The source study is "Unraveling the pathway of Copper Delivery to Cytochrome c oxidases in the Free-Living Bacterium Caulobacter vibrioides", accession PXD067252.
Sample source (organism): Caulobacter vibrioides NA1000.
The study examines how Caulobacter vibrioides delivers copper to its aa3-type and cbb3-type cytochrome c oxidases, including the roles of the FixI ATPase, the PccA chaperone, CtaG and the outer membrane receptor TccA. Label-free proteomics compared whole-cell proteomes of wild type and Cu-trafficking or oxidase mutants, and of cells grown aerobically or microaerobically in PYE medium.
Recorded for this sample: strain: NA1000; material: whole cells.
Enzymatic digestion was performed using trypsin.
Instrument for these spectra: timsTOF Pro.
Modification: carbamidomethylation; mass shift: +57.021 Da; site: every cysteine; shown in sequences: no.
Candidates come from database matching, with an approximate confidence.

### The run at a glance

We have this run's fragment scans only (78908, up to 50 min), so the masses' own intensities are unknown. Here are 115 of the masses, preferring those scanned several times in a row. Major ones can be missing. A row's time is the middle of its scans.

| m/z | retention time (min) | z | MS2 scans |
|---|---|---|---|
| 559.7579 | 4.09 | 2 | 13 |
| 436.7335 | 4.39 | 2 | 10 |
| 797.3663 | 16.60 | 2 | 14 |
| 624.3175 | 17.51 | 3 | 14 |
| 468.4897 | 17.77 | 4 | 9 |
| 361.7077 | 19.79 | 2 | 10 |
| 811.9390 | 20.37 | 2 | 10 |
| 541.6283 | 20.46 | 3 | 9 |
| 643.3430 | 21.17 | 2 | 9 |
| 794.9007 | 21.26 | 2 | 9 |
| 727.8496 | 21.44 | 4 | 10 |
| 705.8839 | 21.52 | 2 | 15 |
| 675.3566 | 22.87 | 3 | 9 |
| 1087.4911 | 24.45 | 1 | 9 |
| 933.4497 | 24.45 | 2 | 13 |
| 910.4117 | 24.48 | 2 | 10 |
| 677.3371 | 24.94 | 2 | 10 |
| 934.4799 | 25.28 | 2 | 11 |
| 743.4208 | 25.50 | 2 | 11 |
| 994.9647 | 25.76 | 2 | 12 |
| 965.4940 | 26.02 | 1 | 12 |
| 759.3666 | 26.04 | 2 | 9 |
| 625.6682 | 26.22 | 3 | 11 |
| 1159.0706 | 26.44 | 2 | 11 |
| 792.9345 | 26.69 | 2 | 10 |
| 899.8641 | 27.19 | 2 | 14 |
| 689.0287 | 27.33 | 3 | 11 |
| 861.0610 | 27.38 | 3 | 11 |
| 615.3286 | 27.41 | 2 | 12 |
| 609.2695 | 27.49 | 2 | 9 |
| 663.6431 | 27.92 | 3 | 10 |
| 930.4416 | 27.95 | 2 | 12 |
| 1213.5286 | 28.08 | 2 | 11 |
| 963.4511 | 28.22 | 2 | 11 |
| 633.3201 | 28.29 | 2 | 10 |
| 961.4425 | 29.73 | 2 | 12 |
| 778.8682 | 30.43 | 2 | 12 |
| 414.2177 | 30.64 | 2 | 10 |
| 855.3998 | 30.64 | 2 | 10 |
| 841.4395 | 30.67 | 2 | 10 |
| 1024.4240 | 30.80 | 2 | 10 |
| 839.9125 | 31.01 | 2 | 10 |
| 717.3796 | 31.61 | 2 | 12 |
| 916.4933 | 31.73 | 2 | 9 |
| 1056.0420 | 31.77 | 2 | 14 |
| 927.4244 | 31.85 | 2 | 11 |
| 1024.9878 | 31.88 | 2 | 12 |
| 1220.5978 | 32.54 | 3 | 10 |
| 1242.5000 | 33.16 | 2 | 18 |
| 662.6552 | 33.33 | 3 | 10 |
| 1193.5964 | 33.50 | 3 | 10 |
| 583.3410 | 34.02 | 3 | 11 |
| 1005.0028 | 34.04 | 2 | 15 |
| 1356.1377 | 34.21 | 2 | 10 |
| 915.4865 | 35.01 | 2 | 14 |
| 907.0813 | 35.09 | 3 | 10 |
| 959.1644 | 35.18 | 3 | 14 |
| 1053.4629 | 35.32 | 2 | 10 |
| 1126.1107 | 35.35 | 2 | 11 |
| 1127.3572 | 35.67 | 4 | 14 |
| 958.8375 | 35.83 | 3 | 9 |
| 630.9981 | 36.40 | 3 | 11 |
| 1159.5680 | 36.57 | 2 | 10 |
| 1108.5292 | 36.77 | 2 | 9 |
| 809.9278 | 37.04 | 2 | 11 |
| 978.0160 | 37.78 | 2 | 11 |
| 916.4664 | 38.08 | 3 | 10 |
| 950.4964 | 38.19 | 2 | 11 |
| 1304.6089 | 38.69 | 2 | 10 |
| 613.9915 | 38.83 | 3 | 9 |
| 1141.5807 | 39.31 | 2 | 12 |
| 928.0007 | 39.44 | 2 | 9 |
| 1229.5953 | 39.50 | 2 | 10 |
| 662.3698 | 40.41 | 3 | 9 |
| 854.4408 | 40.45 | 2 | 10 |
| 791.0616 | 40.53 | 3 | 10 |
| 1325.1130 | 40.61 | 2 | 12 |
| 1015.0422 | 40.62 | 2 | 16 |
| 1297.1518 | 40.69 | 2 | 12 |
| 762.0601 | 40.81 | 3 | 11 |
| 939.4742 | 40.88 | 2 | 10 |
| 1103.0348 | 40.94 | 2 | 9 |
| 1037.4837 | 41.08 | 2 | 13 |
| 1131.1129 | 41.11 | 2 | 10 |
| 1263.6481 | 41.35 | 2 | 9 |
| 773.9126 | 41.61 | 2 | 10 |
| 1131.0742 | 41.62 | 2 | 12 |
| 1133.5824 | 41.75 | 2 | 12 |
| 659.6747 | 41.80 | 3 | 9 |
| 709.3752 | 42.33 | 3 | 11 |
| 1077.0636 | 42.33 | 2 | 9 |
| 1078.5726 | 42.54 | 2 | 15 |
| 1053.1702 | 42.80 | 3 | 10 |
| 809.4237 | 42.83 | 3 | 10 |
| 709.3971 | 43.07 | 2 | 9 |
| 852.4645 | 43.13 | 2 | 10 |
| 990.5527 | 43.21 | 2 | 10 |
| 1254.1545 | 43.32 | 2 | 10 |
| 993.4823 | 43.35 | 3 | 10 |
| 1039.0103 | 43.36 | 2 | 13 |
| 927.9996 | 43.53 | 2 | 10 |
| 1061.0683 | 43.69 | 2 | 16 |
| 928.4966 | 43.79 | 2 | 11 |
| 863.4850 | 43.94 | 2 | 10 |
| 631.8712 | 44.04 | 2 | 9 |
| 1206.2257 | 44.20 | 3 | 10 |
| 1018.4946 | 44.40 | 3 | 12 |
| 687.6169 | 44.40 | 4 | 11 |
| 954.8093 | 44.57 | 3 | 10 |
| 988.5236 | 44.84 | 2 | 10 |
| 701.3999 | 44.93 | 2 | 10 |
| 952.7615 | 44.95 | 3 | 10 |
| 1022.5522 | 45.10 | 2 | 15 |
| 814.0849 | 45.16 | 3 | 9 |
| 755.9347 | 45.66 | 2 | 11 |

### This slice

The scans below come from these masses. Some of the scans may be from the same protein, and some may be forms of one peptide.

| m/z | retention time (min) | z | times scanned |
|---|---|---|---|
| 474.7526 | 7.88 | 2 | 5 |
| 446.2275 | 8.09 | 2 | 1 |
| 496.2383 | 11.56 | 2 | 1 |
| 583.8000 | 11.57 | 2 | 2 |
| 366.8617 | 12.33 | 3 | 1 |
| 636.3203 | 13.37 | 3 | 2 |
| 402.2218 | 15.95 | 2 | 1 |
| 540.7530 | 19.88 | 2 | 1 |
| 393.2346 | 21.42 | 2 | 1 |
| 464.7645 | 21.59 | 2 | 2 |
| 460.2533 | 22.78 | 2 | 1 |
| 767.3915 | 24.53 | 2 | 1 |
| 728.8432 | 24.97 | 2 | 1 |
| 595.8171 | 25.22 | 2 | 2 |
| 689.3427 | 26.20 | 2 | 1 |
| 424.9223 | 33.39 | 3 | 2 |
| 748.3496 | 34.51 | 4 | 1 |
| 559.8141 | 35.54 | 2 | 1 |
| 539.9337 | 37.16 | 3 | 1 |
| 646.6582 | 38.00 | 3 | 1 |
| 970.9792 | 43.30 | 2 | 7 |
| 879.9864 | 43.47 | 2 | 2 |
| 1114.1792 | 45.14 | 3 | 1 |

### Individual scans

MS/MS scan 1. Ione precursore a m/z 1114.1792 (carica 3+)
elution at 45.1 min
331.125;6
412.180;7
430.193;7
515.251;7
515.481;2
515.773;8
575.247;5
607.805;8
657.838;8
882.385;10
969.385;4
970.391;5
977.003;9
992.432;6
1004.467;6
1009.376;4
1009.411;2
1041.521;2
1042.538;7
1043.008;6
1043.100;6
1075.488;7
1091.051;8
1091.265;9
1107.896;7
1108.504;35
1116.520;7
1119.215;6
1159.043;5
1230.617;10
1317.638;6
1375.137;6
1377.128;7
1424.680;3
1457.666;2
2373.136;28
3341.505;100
Annotated peaks: y8(2+) at 515.251; y10(2+) at 607.805; y18(2+) at 977.003; y19(2+) at 1042.538; b3 at 331.125; b4 at 430.193; b8 at 969.385; y12-17 at 1424.680; b4-18 at 412.180; b5-18 at 575.247; b9-17 at 1009.376; parent-17(3+) at 1108.504
Likeliest peptide: DNTVYDNFGCAMAANIAAQVANPEDLM[Oxidation]RPR
How sure: 0.60

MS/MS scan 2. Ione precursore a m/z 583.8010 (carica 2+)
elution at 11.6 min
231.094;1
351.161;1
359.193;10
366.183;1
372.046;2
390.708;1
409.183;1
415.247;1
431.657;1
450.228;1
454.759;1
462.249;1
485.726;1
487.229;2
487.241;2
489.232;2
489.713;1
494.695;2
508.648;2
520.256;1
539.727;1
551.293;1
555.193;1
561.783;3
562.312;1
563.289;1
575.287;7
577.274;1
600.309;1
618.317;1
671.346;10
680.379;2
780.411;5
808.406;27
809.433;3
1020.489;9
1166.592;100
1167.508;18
Annotated peaks: y3 at 359.193; y6 at 680.379; b4 at 487.229; b5 at 600.309; b6 at 671.346; b7 at 808.406; b9 at 1020.489; a7 at 780.411; parent-17(2+) at 575.287; parent at 1166.592
Likeliest peptide: TRNDLAHPDK
How sure: 0.99

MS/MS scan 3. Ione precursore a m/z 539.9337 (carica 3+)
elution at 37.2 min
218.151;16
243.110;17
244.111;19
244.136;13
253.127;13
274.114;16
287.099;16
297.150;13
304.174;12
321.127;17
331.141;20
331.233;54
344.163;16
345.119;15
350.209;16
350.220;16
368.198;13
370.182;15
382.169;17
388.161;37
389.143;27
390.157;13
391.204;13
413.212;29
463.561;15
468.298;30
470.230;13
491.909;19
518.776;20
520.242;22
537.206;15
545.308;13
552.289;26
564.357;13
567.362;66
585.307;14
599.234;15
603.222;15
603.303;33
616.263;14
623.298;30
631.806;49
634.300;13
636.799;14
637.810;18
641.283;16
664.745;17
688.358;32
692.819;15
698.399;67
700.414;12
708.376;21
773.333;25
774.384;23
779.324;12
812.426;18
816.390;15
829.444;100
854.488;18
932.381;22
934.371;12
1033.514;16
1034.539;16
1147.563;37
Annotated peaks: y2 at 218.151; y3 at 331.233; y4 at 468.298; y5 at 567.362; y6 at 698.399; y7 at 829.444; y9 at 1033.514; y11(2+) at 603.303; y12(2+) at 631.806; y13(2+) at 688.358; b3 at 243.110; b5 at 413.212; b6 at 470.230; y7-17 at 812.426; y12-17(2+) at 623.298; GGDG internal at 287.099; VHL internal at 350.220
Likeliest peptide: AGNIGGDGFMMVHLAK
How sure: 0.99

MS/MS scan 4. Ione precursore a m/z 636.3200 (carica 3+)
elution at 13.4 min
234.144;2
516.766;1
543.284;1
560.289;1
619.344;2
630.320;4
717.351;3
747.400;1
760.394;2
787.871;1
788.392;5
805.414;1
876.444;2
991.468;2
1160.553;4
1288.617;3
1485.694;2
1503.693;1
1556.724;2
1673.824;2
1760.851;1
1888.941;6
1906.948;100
Annotated peaks: y2 at 234.144; y7 at 619.344; y8 at 747.400; y9 at 876.444; y10 at 991.468; y11(2+) at 560.289; b5 at 543.284; b6 at 630.320; b7 at 717.351; b8 at 788.392; b11 at 1160.553; b12 at 1288.617; b15 at 1503.693; b16(2+) at 787.871; b17 at 1673.824; b18 at 1760.851; b15-18 at 1485.694; b16-18 at 1556.724; a8 at 760.394; parent at 1906.948
Likeliest peptide: RGEVTSSAKDEQASGAVSK
How sure: 0.99

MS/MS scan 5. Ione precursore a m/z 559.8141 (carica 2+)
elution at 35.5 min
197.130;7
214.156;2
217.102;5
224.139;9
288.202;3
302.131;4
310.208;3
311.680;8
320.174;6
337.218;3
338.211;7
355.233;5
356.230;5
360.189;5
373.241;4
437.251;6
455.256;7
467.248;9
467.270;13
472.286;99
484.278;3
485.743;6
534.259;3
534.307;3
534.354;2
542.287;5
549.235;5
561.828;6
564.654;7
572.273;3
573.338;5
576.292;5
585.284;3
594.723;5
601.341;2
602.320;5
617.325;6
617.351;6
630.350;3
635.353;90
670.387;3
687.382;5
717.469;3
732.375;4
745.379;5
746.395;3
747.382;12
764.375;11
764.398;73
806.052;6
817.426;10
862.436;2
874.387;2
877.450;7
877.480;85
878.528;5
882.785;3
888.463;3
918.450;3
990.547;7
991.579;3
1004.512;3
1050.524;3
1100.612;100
Annotated peaks: y2 at 288.202; y4 at 472.286; y5 at 635.353; y6 at 764.398; y7 at 877.480; y8 at 990.547; b3 at 355.233; b4 at 484.278; y4-17 at 455.256; y5-18 at 617.351; y6-18 at 746.395; b2-18 at 224.139; b3-18 at 337.218; b3-17 at 338.211; b4-17 at 467.248; a2 at 214.156
Likeliest peptide: QLLEYPSIR
How sure: 0.99

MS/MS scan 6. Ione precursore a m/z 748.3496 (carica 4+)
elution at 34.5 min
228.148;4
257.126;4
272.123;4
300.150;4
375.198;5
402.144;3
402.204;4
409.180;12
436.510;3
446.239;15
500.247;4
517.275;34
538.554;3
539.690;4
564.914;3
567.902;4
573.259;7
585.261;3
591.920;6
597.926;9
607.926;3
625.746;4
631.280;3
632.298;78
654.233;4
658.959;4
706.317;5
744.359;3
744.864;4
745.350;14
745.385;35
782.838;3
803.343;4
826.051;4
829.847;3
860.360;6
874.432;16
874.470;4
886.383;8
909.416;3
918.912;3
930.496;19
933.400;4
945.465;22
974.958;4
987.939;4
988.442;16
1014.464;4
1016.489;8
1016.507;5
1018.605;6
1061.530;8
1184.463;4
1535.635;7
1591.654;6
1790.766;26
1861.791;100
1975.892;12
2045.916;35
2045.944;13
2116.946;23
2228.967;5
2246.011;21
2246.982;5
Annotated peaks: y3 at 375.198; y4 at 446.239; y5 at 517.275; y6 at 632.298; y7 at 745.385; y8 at 874.432; y9 at 945.465; y10 at 1016.507; b3 at 257.126; b11 at 1184.463; b15 at 1591.654; b17(2+) at 860.360; b18 at 1790.766; b19 at 1861.791; b20(2+) at 987.939; b20(3+) at 658.959; b21 at 2045.916; b22 at 2116.946; b22(3+) at 706.317; b23 at 2246.011; y2-18 at 228.148; y5-17 at 500.247; b21-18(2+) at 1014.464; b23-17 at 2228.967; AAE internal at 272.123; PSCG internal at 402.144; PSCGHD internal at 654.233
Likeliest peptide: ANAPSCGHDHHNHGVAGAALAAELDAAEAR
How sure: 0.90

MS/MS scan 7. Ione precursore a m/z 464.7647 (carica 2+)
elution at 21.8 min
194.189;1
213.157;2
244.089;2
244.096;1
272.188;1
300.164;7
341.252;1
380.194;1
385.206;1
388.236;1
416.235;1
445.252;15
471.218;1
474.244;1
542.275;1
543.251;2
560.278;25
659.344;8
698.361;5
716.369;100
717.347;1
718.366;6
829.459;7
Annotated peaks: y4 at 388.236; y5 at 445.252; y6 at 560.278; y7 at 659.344; y8 at 716.369; y9 at 829.459; b2 at 213.157; y3-17 at 300.164; y6-17 at 543.251; IGVN[Deamidated] internal at 385.206
Likeliest peptide: VIGVN[Deamidated]GAAAR
How sure: 0.99

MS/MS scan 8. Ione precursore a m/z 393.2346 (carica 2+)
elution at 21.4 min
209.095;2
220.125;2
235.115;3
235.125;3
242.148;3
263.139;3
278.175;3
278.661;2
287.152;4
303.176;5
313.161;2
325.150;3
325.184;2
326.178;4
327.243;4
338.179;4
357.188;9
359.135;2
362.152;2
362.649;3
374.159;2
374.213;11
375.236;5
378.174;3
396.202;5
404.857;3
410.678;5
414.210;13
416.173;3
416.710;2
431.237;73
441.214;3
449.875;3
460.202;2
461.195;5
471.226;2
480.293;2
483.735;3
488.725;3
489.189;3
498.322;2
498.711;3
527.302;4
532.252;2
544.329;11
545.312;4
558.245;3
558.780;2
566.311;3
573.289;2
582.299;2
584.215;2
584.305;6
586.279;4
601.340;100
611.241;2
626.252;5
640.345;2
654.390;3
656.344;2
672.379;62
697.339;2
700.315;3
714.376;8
Annotated peaks: y3 at 303.176; y4 at 374.213; y5 at 431.237; y6 at 544.329; y7 at 601.340; y8 at 672.379; b3 at 242.148; y4-17 at 357.188; y5-17 at 414.210; y6-17 at 527.302; y7-17 at 584.305
Likeliest peptide: LAGLGAGAR
How sure: 0.99

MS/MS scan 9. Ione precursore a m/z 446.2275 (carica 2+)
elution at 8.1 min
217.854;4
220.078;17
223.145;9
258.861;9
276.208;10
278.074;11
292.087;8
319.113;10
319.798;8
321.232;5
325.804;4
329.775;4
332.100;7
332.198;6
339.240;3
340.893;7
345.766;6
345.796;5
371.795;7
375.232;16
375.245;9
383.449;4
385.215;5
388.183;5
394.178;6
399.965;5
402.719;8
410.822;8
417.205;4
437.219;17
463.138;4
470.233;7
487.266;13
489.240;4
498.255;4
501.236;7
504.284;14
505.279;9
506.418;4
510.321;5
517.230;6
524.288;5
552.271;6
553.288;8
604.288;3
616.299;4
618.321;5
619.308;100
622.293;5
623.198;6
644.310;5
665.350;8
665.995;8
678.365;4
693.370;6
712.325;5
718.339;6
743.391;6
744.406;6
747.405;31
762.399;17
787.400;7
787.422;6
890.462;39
Annotated peaks: y3 at 375.232; y7 at 747.405; y8(2+) at 402.719; b6 at 517.230; b7 at 616.299; y8-17 at 787.400
Likeliest peptide: SGLDSGVTR
How sure: 0.25

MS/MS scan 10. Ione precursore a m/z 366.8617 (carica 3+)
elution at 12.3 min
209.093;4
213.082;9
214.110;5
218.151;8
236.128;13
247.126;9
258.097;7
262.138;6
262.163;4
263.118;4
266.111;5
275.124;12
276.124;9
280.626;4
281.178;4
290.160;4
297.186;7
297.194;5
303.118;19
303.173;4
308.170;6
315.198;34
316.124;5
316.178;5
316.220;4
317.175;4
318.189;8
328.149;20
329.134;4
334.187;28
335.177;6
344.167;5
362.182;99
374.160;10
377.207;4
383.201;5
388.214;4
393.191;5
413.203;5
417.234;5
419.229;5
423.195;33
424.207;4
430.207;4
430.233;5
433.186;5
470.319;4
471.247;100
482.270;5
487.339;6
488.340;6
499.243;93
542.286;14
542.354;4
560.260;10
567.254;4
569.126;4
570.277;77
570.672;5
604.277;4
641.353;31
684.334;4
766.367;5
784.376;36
Annotated peaks: -
Likeliest peptide: no reliable match

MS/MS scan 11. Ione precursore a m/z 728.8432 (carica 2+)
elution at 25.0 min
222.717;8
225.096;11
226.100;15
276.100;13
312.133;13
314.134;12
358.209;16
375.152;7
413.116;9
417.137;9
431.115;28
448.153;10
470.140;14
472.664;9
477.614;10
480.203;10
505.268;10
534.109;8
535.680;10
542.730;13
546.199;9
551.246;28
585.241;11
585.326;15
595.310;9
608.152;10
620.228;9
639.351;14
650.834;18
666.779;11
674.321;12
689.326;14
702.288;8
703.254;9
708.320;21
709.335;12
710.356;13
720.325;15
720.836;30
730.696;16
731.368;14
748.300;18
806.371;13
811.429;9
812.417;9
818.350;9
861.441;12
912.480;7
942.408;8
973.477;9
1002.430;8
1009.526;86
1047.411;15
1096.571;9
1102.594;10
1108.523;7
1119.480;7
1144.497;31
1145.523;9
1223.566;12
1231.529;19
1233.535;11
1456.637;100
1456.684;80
Annotated peaks: y5 at 639.351; y7 at 811.429; y8 at 912.480; y9 at 1009.526; y9(2+) at 505.268; b4 at 448.153; b8 at 818.350; b4-17 at 431.115; parent-17(2+) at 720.325; parent at 1456.684
Likeliest peptide: M[Oxidation]NADPTTASYTIR
How sure: 0.90

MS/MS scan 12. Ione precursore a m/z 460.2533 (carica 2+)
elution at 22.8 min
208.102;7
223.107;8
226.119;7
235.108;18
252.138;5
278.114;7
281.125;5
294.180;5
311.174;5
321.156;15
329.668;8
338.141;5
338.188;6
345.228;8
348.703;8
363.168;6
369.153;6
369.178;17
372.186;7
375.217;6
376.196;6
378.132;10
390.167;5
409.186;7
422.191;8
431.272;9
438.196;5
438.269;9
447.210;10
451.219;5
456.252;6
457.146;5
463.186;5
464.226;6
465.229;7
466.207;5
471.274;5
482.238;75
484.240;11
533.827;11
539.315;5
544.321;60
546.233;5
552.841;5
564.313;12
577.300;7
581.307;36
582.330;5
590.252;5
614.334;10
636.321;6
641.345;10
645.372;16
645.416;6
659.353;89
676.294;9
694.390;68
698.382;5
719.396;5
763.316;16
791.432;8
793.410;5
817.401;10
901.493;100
Annotated peaks: y2 at 338.188; y4 at 482.238; y5 at 581.307; y6 at 694.390; y7 at 791.432; b2 at 226.119; b4 at 438.269; b6 at 582.330; y2-17 at 321.156; y4-18 at 464.226; b6-18 at 564.313
Likeliest peptide: QPLVGSYR
How sure: 0.99

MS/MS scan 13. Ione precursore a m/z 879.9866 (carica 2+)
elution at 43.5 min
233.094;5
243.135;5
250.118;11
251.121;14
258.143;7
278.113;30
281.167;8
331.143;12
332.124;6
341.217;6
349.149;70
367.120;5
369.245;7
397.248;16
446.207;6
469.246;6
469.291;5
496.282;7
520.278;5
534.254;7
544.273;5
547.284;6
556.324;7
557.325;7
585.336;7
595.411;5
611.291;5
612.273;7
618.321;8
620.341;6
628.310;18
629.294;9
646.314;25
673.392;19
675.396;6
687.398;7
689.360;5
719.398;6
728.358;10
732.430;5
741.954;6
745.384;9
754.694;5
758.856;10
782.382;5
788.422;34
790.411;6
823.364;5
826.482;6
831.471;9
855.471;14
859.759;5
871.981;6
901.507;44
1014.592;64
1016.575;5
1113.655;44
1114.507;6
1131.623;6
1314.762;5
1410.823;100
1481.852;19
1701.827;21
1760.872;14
Annotated peaks: y6 at 673.392; y7 at 788.422; y8 at 901.507; y9 at 1014.592; y10 at 1113.655; y10(2+) at 557.325; y13 at 1410.823; y14 at 1481.852; b2 at 278.113; b3 at 349.149; b4 at 446.207; b6 at 646.314; b7 at 745.384; y14-18(2+) at 732.430; b3-18 at 331.143; b3-17 at 332.124; b6-18 at 628.310; b6-17 at 629.294; b7-17 at 728.358; a2 at 250.118; NLI internal at 341.217; PTVV internal at 397.248
Likeliest peptide: NYAPTVVLLDEGNLIK
How sure: 0.99

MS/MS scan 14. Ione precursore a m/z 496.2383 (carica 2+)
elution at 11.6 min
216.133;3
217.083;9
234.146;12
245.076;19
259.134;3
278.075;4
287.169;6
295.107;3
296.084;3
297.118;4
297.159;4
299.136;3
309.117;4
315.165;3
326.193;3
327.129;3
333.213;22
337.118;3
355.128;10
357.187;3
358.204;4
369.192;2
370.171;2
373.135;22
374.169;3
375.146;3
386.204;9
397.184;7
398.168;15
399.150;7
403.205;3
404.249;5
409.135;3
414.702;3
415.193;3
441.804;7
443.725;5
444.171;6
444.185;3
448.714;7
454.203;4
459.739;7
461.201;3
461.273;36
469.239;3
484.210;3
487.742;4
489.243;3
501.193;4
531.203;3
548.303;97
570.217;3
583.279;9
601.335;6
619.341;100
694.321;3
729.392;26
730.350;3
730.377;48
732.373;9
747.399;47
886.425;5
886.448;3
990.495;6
Against scan 4, this peptide measures about 915.48 Da lighter. Recurring here: that scan's y2, y7 and y8. Shifted by that mass: scan 4's b11 to 245.076 (b2 here), b12 to 373.135 (b3 here).
Annotated peaks: y2 at 234.146; y3 at 333.213; y4 at 404.249; y5 at 461.273; y6 at 548.303; y7 at 619.341; y8 at 747.399; b2 at 245.076; b3 at 373.135; b4 at 444.171; b5 at 531.203; y2-18 at 216.133; y7-18 at 601.335; y8-18 at 729.392; y8-17 at 730.377; b3-18 at 355.128; b6-18 at 570.217; a2 at 217.083; SGAV internal at 315.165
Likeliest peptide: DEQASGAVSK
How sure: 0.99

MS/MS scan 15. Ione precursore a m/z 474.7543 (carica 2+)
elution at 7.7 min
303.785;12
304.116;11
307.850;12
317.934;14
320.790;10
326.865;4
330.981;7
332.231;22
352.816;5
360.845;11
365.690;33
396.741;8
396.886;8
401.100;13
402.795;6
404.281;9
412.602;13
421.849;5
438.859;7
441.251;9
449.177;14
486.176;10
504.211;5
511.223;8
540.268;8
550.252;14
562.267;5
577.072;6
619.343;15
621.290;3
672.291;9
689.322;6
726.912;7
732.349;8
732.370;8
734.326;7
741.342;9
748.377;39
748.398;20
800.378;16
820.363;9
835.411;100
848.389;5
Annotated peaks: y3 at 332.231; y6 at 619.343; y7 at 748.377; y8 at 835.411; y7-18(2+) at 365.690; SES internal at 304.116
Likeliest peptide: LSESEAGKK
How sure: 0.98

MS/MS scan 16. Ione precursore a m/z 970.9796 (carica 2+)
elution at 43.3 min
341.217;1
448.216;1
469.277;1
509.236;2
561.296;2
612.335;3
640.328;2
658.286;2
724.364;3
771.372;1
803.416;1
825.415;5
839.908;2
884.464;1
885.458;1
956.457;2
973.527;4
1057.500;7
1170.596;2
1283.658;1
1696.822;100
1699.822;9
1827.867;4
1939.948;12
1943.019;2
Annotated peaks: -
Likeliest peptide: unidentified

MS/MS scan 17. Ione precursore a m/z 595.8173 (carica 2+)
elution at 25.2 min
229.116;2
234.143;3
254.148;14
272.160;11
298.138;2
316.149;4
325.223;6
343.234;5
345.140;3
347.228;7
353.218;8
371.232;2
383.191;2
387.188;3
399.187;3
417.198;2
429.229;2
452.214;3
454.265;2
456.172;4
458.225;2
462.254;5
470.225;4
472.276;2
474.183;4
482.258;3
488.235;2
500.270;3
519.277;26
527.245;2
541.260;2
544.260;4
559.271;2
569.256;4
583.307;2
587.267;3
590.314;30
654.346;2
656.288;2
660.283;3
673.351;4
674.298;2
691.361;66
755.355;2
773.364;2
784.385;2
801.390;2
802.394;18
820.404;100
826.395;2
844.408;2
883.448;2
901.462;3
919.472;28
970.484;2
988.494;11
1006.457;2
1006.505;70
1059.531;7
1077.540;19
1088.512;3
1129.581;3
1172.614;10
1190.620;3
Annotated peaks: y2 at 234.143; y3 at 347.228; y4 at 462.254; y5 at 519.277; y6 at 590.314; y7 at 691.361; y8 at 820.404; y9 at 919.472; y10 at 1006.505; y11 at 1077.540; b3 at 272.160; b4 at 371.232; b5 at 500.270; b9 at 844.408; y7-18 at 673.351; y8-18 at 802.394; y9-18 at 901.462; y10-18 at 988.494; y11-18 at 1059.531; b3-18 at 254.148; b4-18 at 353.218; b5-18 at 482.258; b6-18 at 583.307; b7-18 at 654.346; b9-18 at 826.395; a4 at 343.234; a5 at 472.276; parent at 1190.620; VE internal at 229.116; SVE-18 internal at 298.138; SVE internal at 316.149; TAGD internal at 345.140; ASVE internal at 387.188; SVET internal at 417.198
Likeliest peptide: LASVETAGDLSK
How sure: 0.99

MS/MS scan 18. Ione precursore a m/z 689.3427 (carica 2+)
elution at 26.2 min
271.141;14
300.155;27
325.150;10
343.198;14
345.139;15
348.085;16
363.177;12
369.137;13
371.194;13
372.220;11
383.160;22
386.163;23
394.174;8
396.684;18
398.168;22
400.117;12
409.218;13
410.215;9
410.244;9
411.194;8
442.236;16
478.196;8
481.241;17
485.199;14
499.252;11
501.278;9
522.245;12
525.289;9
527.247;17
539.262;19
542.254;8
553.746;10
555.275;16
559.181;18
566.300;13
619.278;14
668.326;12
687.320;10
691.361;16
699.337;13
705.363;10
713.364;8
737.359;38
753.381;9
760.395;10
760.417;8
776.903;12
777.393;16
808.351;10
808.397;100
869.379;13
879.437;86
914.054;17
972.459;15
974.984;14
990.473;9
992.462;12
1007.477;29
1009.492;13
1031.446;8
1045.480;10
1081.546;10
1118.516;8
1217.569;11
Annotated peaks: y3 at 409.218; y6 at 737.359; y7 at 808.397; y8 at 879.437; b3 at 300.155; b4 at 371.194; b5 at 499.252; y9-17 at 990.473; b5-18 at 481.241; a4 at 343.198; AQA internal at 271.141
Likeliest peptide: ALDAQAAAQEAYR
How sure: 0.99

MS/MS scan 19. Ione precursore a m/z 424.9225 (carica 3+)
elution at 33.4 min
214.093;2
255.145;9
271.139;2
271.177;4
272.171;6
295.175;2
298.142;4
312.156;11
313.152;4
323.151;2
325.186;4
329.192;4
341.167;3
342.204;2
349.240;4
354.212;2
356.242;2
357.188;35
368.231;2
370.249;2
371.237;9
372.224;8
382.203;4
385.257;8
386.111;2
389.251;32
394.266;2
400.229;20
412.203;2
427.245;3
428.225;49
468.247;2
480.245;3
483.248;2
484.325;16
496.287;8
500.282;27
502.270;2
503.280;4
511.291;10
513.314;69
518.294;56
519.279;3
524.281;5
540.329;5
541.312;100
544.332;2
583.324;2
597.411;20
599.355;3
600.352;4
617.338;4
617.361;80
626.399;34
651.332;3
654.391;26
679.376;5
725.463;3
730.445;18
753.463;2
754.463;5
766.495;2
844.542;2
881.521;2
Annotated peaks: -
Likeliest peptide: unidentified
Seems to contain ions of: RAEALIVETLR [z=3] - b3 at 357.188; y3 at 389.251; b4 at 428.225; y4 at 518.294; b5 at 541.312; y5 at 617.361; b6 at 654.391; y6 at 730.445; b7 at 753.463

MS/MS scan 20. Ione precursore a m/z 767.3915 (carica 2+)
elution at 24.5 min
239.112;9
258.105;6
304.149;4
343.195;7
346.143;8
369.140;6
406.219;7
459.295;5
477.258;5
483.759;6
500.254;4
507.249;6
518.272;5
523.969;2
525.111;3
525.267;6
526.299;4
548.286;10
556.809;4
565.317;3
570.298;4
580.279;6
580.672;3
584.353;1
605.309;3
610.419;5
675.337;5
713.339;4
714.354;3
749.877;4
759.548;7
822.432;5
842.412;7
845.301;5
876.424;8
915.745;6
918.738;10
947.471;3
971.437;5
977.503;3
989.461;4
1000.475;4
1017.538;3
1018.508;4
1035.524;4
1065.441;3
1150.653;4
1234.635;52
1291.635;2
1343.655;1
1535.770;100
Annotated peaks: y4 at 565.317; y6 at 822.432; y9 at 1035.524; y9(2+) at 518.272; y11 at 1234.635; y12(2+) at 675.337; b6 at 570.298; y3-17 at 477.258; y4-17 at 548.286; y7-17 at 876.424; y8-17 at 947.471; y9-18 at 1017.538; y9-17 at 1018.508
Likeliest peptide: ALDAQAAAQEAYRR
How sure: 0.90

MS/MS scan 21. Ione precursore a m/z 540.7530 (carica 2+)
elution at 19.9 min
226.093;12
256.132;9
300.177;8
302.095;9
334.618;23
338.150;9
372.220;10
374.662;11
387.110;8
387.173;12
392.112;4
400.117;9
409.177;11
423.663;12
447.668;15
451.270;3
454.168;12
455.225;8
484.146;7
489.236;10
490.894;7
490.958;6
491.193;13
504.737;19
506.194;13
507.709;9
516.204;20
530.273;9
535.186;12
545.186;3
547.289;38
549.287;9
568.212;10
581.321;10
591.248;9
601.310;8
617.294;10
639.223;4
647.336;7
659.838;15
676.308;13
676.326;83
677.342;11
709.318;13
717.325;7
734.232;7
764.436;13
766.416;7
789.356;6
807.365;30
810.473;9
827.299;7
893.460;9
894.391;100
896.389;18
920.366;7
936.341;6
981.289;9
Annotated peaks: y5 at 547.289; y6 at 676.326; y7 at 807.365; y8 at 894.391; b6 at 591.248; y7-18 at 789.356; b3-18 at 256.132; b4-18 at 387.173; b5-18 at 516.204
Likeliest peptide: SVSMEGSVER
How sure: 0.99

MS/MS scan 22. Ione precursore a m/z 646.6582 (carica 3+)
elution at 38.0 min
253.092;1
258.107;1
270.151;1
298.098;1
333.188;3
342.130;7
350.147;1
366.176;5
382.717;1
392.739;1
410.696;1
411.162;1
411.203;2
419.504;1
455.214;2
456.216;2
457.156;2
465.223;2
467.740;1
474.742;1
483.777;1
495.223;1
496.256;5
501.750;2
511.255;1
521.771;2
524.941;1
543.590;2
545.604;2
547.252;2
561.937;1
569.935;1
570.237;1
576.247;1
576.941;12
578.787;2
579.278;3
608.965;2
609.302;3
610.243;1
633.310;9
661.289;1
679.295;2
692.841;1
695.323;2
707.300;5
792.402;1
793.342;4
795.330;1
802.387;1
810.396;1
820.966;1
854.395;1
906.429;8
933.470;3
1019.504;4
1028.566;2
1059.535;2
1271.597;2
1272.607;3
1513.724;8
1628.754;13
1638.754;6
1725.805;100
Annotated peaks: y3 at 333.188; y4 at 496.256; y5 at 633.310; y6 at 793.342; y7 at 906.429; y8 at 1019.504; y9(2+) at 578.787; y10 at 1271.597; y11(2+) at 692.841; y12 at 1513.724; y13 at 1628.754; y13(3+) at 543.590; y14 at 1725.805; y15(3+) at 608.965; y8-17(2+) at 501.750; y14-18(2+) at 854.395; DH internal at 253.092; CH internal at 298.098; PDE internal at 342.130; IDH internal at 366.176; PDEI internal at 455.214; EIDH internal at 495.223; PDEID internal at 570.237; PDEIDH internal at 707.300; y15(3+) 13C at 609.302; y10 13C at 1272.607
Likeliest peptide: IVPDEIDHLLCHYSAR
How sure: 0.99

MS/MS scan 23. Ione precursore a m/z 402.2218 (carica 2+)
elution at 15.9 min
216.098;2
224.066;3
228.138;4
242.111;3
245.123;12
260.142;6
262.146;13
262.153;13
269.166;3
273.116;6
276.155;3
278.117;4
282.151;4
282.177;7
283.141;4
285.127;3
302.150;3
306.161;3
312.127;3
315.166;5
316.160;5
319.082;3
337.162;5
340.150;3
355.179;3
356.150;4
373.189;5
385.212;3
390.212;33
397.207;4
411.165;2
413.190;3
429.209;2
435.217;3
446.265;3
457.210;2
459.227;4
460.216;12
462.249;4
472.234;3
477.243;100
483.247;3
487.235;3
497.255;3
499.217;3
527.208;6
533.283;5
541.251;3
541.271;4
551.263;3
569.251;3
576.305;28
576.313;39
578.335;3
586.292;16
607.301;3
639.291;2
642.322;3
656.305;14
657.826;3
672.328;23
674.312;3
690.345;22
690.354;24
Annotated peaks: y2 at 262.153; y4 at 390.212; y5 at 477.243; y6 at 576.313; y7 at 690.354; b2 at 228.138; y2-17 at 245.123; y3-17 at 316.160; y4-17 at 373.189; y5-18 at 459.227; y5-17 at 460.216; b4-17 at 397.207; SGA internal at 216.098; VSGA internal at 315.166
Likeliest peptide: LNVSGASR
How sure: 0.99

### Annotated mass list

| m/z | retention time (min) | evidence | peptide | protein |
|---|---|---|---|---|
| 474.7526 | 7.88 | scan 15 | LSESEAGKK | Glutathione hydrolase proenzyme (A0A0H3C5B7) |
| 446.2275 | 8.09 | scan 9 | SGLDSGVTR (only a guess) | Tip attachment protein J domain-containing protein (A0A290N2F9), if the peptide is right |
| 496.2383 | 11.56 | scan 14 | DEQASGAVSK | cpaD |
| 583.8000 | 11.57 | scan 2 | TRNDLAHPDK | GCN5-related N-acetyltransferase (A0A0H3C8C5) |
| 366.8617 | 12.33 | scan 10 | unknown | - |
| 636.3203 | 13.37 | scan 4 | RGEVTSSAKDEQASGAVSK | cpaD |
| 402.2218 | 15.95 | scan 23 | LNVSGASR | Uncharacterized protein (A0A0H3C6S9) |
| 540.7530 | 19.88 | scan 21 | SVSMEGSVER | Uncharacterized protein (A0A0H3CC07) |
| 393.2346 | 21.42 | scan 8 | LAGLGAGAR | cpaD |
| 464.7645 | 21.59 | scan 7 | VIGVN[Deamidated]GAAAR | panD |
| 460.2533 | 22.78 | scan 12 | QPLVGSYR | Glutathione hydrolase proenzyme (A0A0H3C5B7) |
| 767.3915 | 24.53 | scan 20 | ALDAQAAAQEAYRR | Uncharacterized protein (A0A0H3CC07) |
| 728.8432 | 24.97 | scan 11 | M[Oxidation]NADPTTASYTIR | GCN5-related N-acetyltransferase (A0A0H3C8C5) |
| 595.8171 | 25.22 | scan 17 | LASVETAGDLSK | CCNA_01221 |
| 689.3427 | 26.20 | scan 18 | ALDAQAAAQEAYR | Uncharacterized protein (A0A0H3CC07) |
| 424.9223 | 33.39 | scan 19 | unknown | - |
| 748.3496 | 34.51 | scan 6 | ANAPSCGHDHHNHGVAGAALAAELDAAEAR | Zinc uptake regulation protein (A0A0H3C4D3) |
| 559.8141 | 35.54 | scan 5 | QLLEYPSIR | Glutathione hydrolase proenzyme (A0A0H3C5B7) |
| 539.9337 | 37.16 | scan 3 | AGNIGGDGFMMVHLAK | Glutathione hydrolase proenzyme (A0A0H3C5B7) |
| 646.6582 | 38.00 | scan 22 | IVPDEIDHLLCHYSAR | 3-oxoacyl-(Acyl-carrier-protein) synthase III (A0A0H3C4X0) |
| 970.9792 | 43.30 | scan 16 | unknown | - |
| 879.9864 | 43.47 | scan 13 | NYAPTVVLLDEGNLIK | panD |
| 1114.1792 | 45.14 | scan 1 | DNTVYDNFGCAMAANIAAQVANPEDLM[Oxidation]RPR (uncertain) | cpaD, if the peptide is right |

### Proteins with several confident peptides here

- Scans 2 and 11: 2 peptides of GCN5-related N-acetyltransferase (CCNA_02154, A0A0H3C8C5). These scans cover residues 1-13 and 57-66 of its 178 residues.
- Scans 3, 5, 12 and 15: 4 peptides of Glutathione hydrolase proenzyme (CCNA_01035, A0A0H3C5B7). These scans cover residues 84-92, 141-156, 250-258 and 328-335 of its 630 residues.
- Scans 4, 8 and 14: 3 peptides of Pilus assembly protein CpaD (cpaD, A0A0H3CB87). These scans cover residues 106-114 and 204-222 of its 225 residues. Scan 1 may belong here too.
- Scans 7 and 13: 2 peptides of Aspartate 1-decarboxylase (panD, B8GYS2). These scans cover residues 68-77 and 100-115 of its 118 residues.
- Scans 18, 20 and 21: 3 peptides of Uncharacterized protein (CCNA_03308, A0A0H3CC07). These scans cover residues 2-11 and 176-189 of its 259 residues.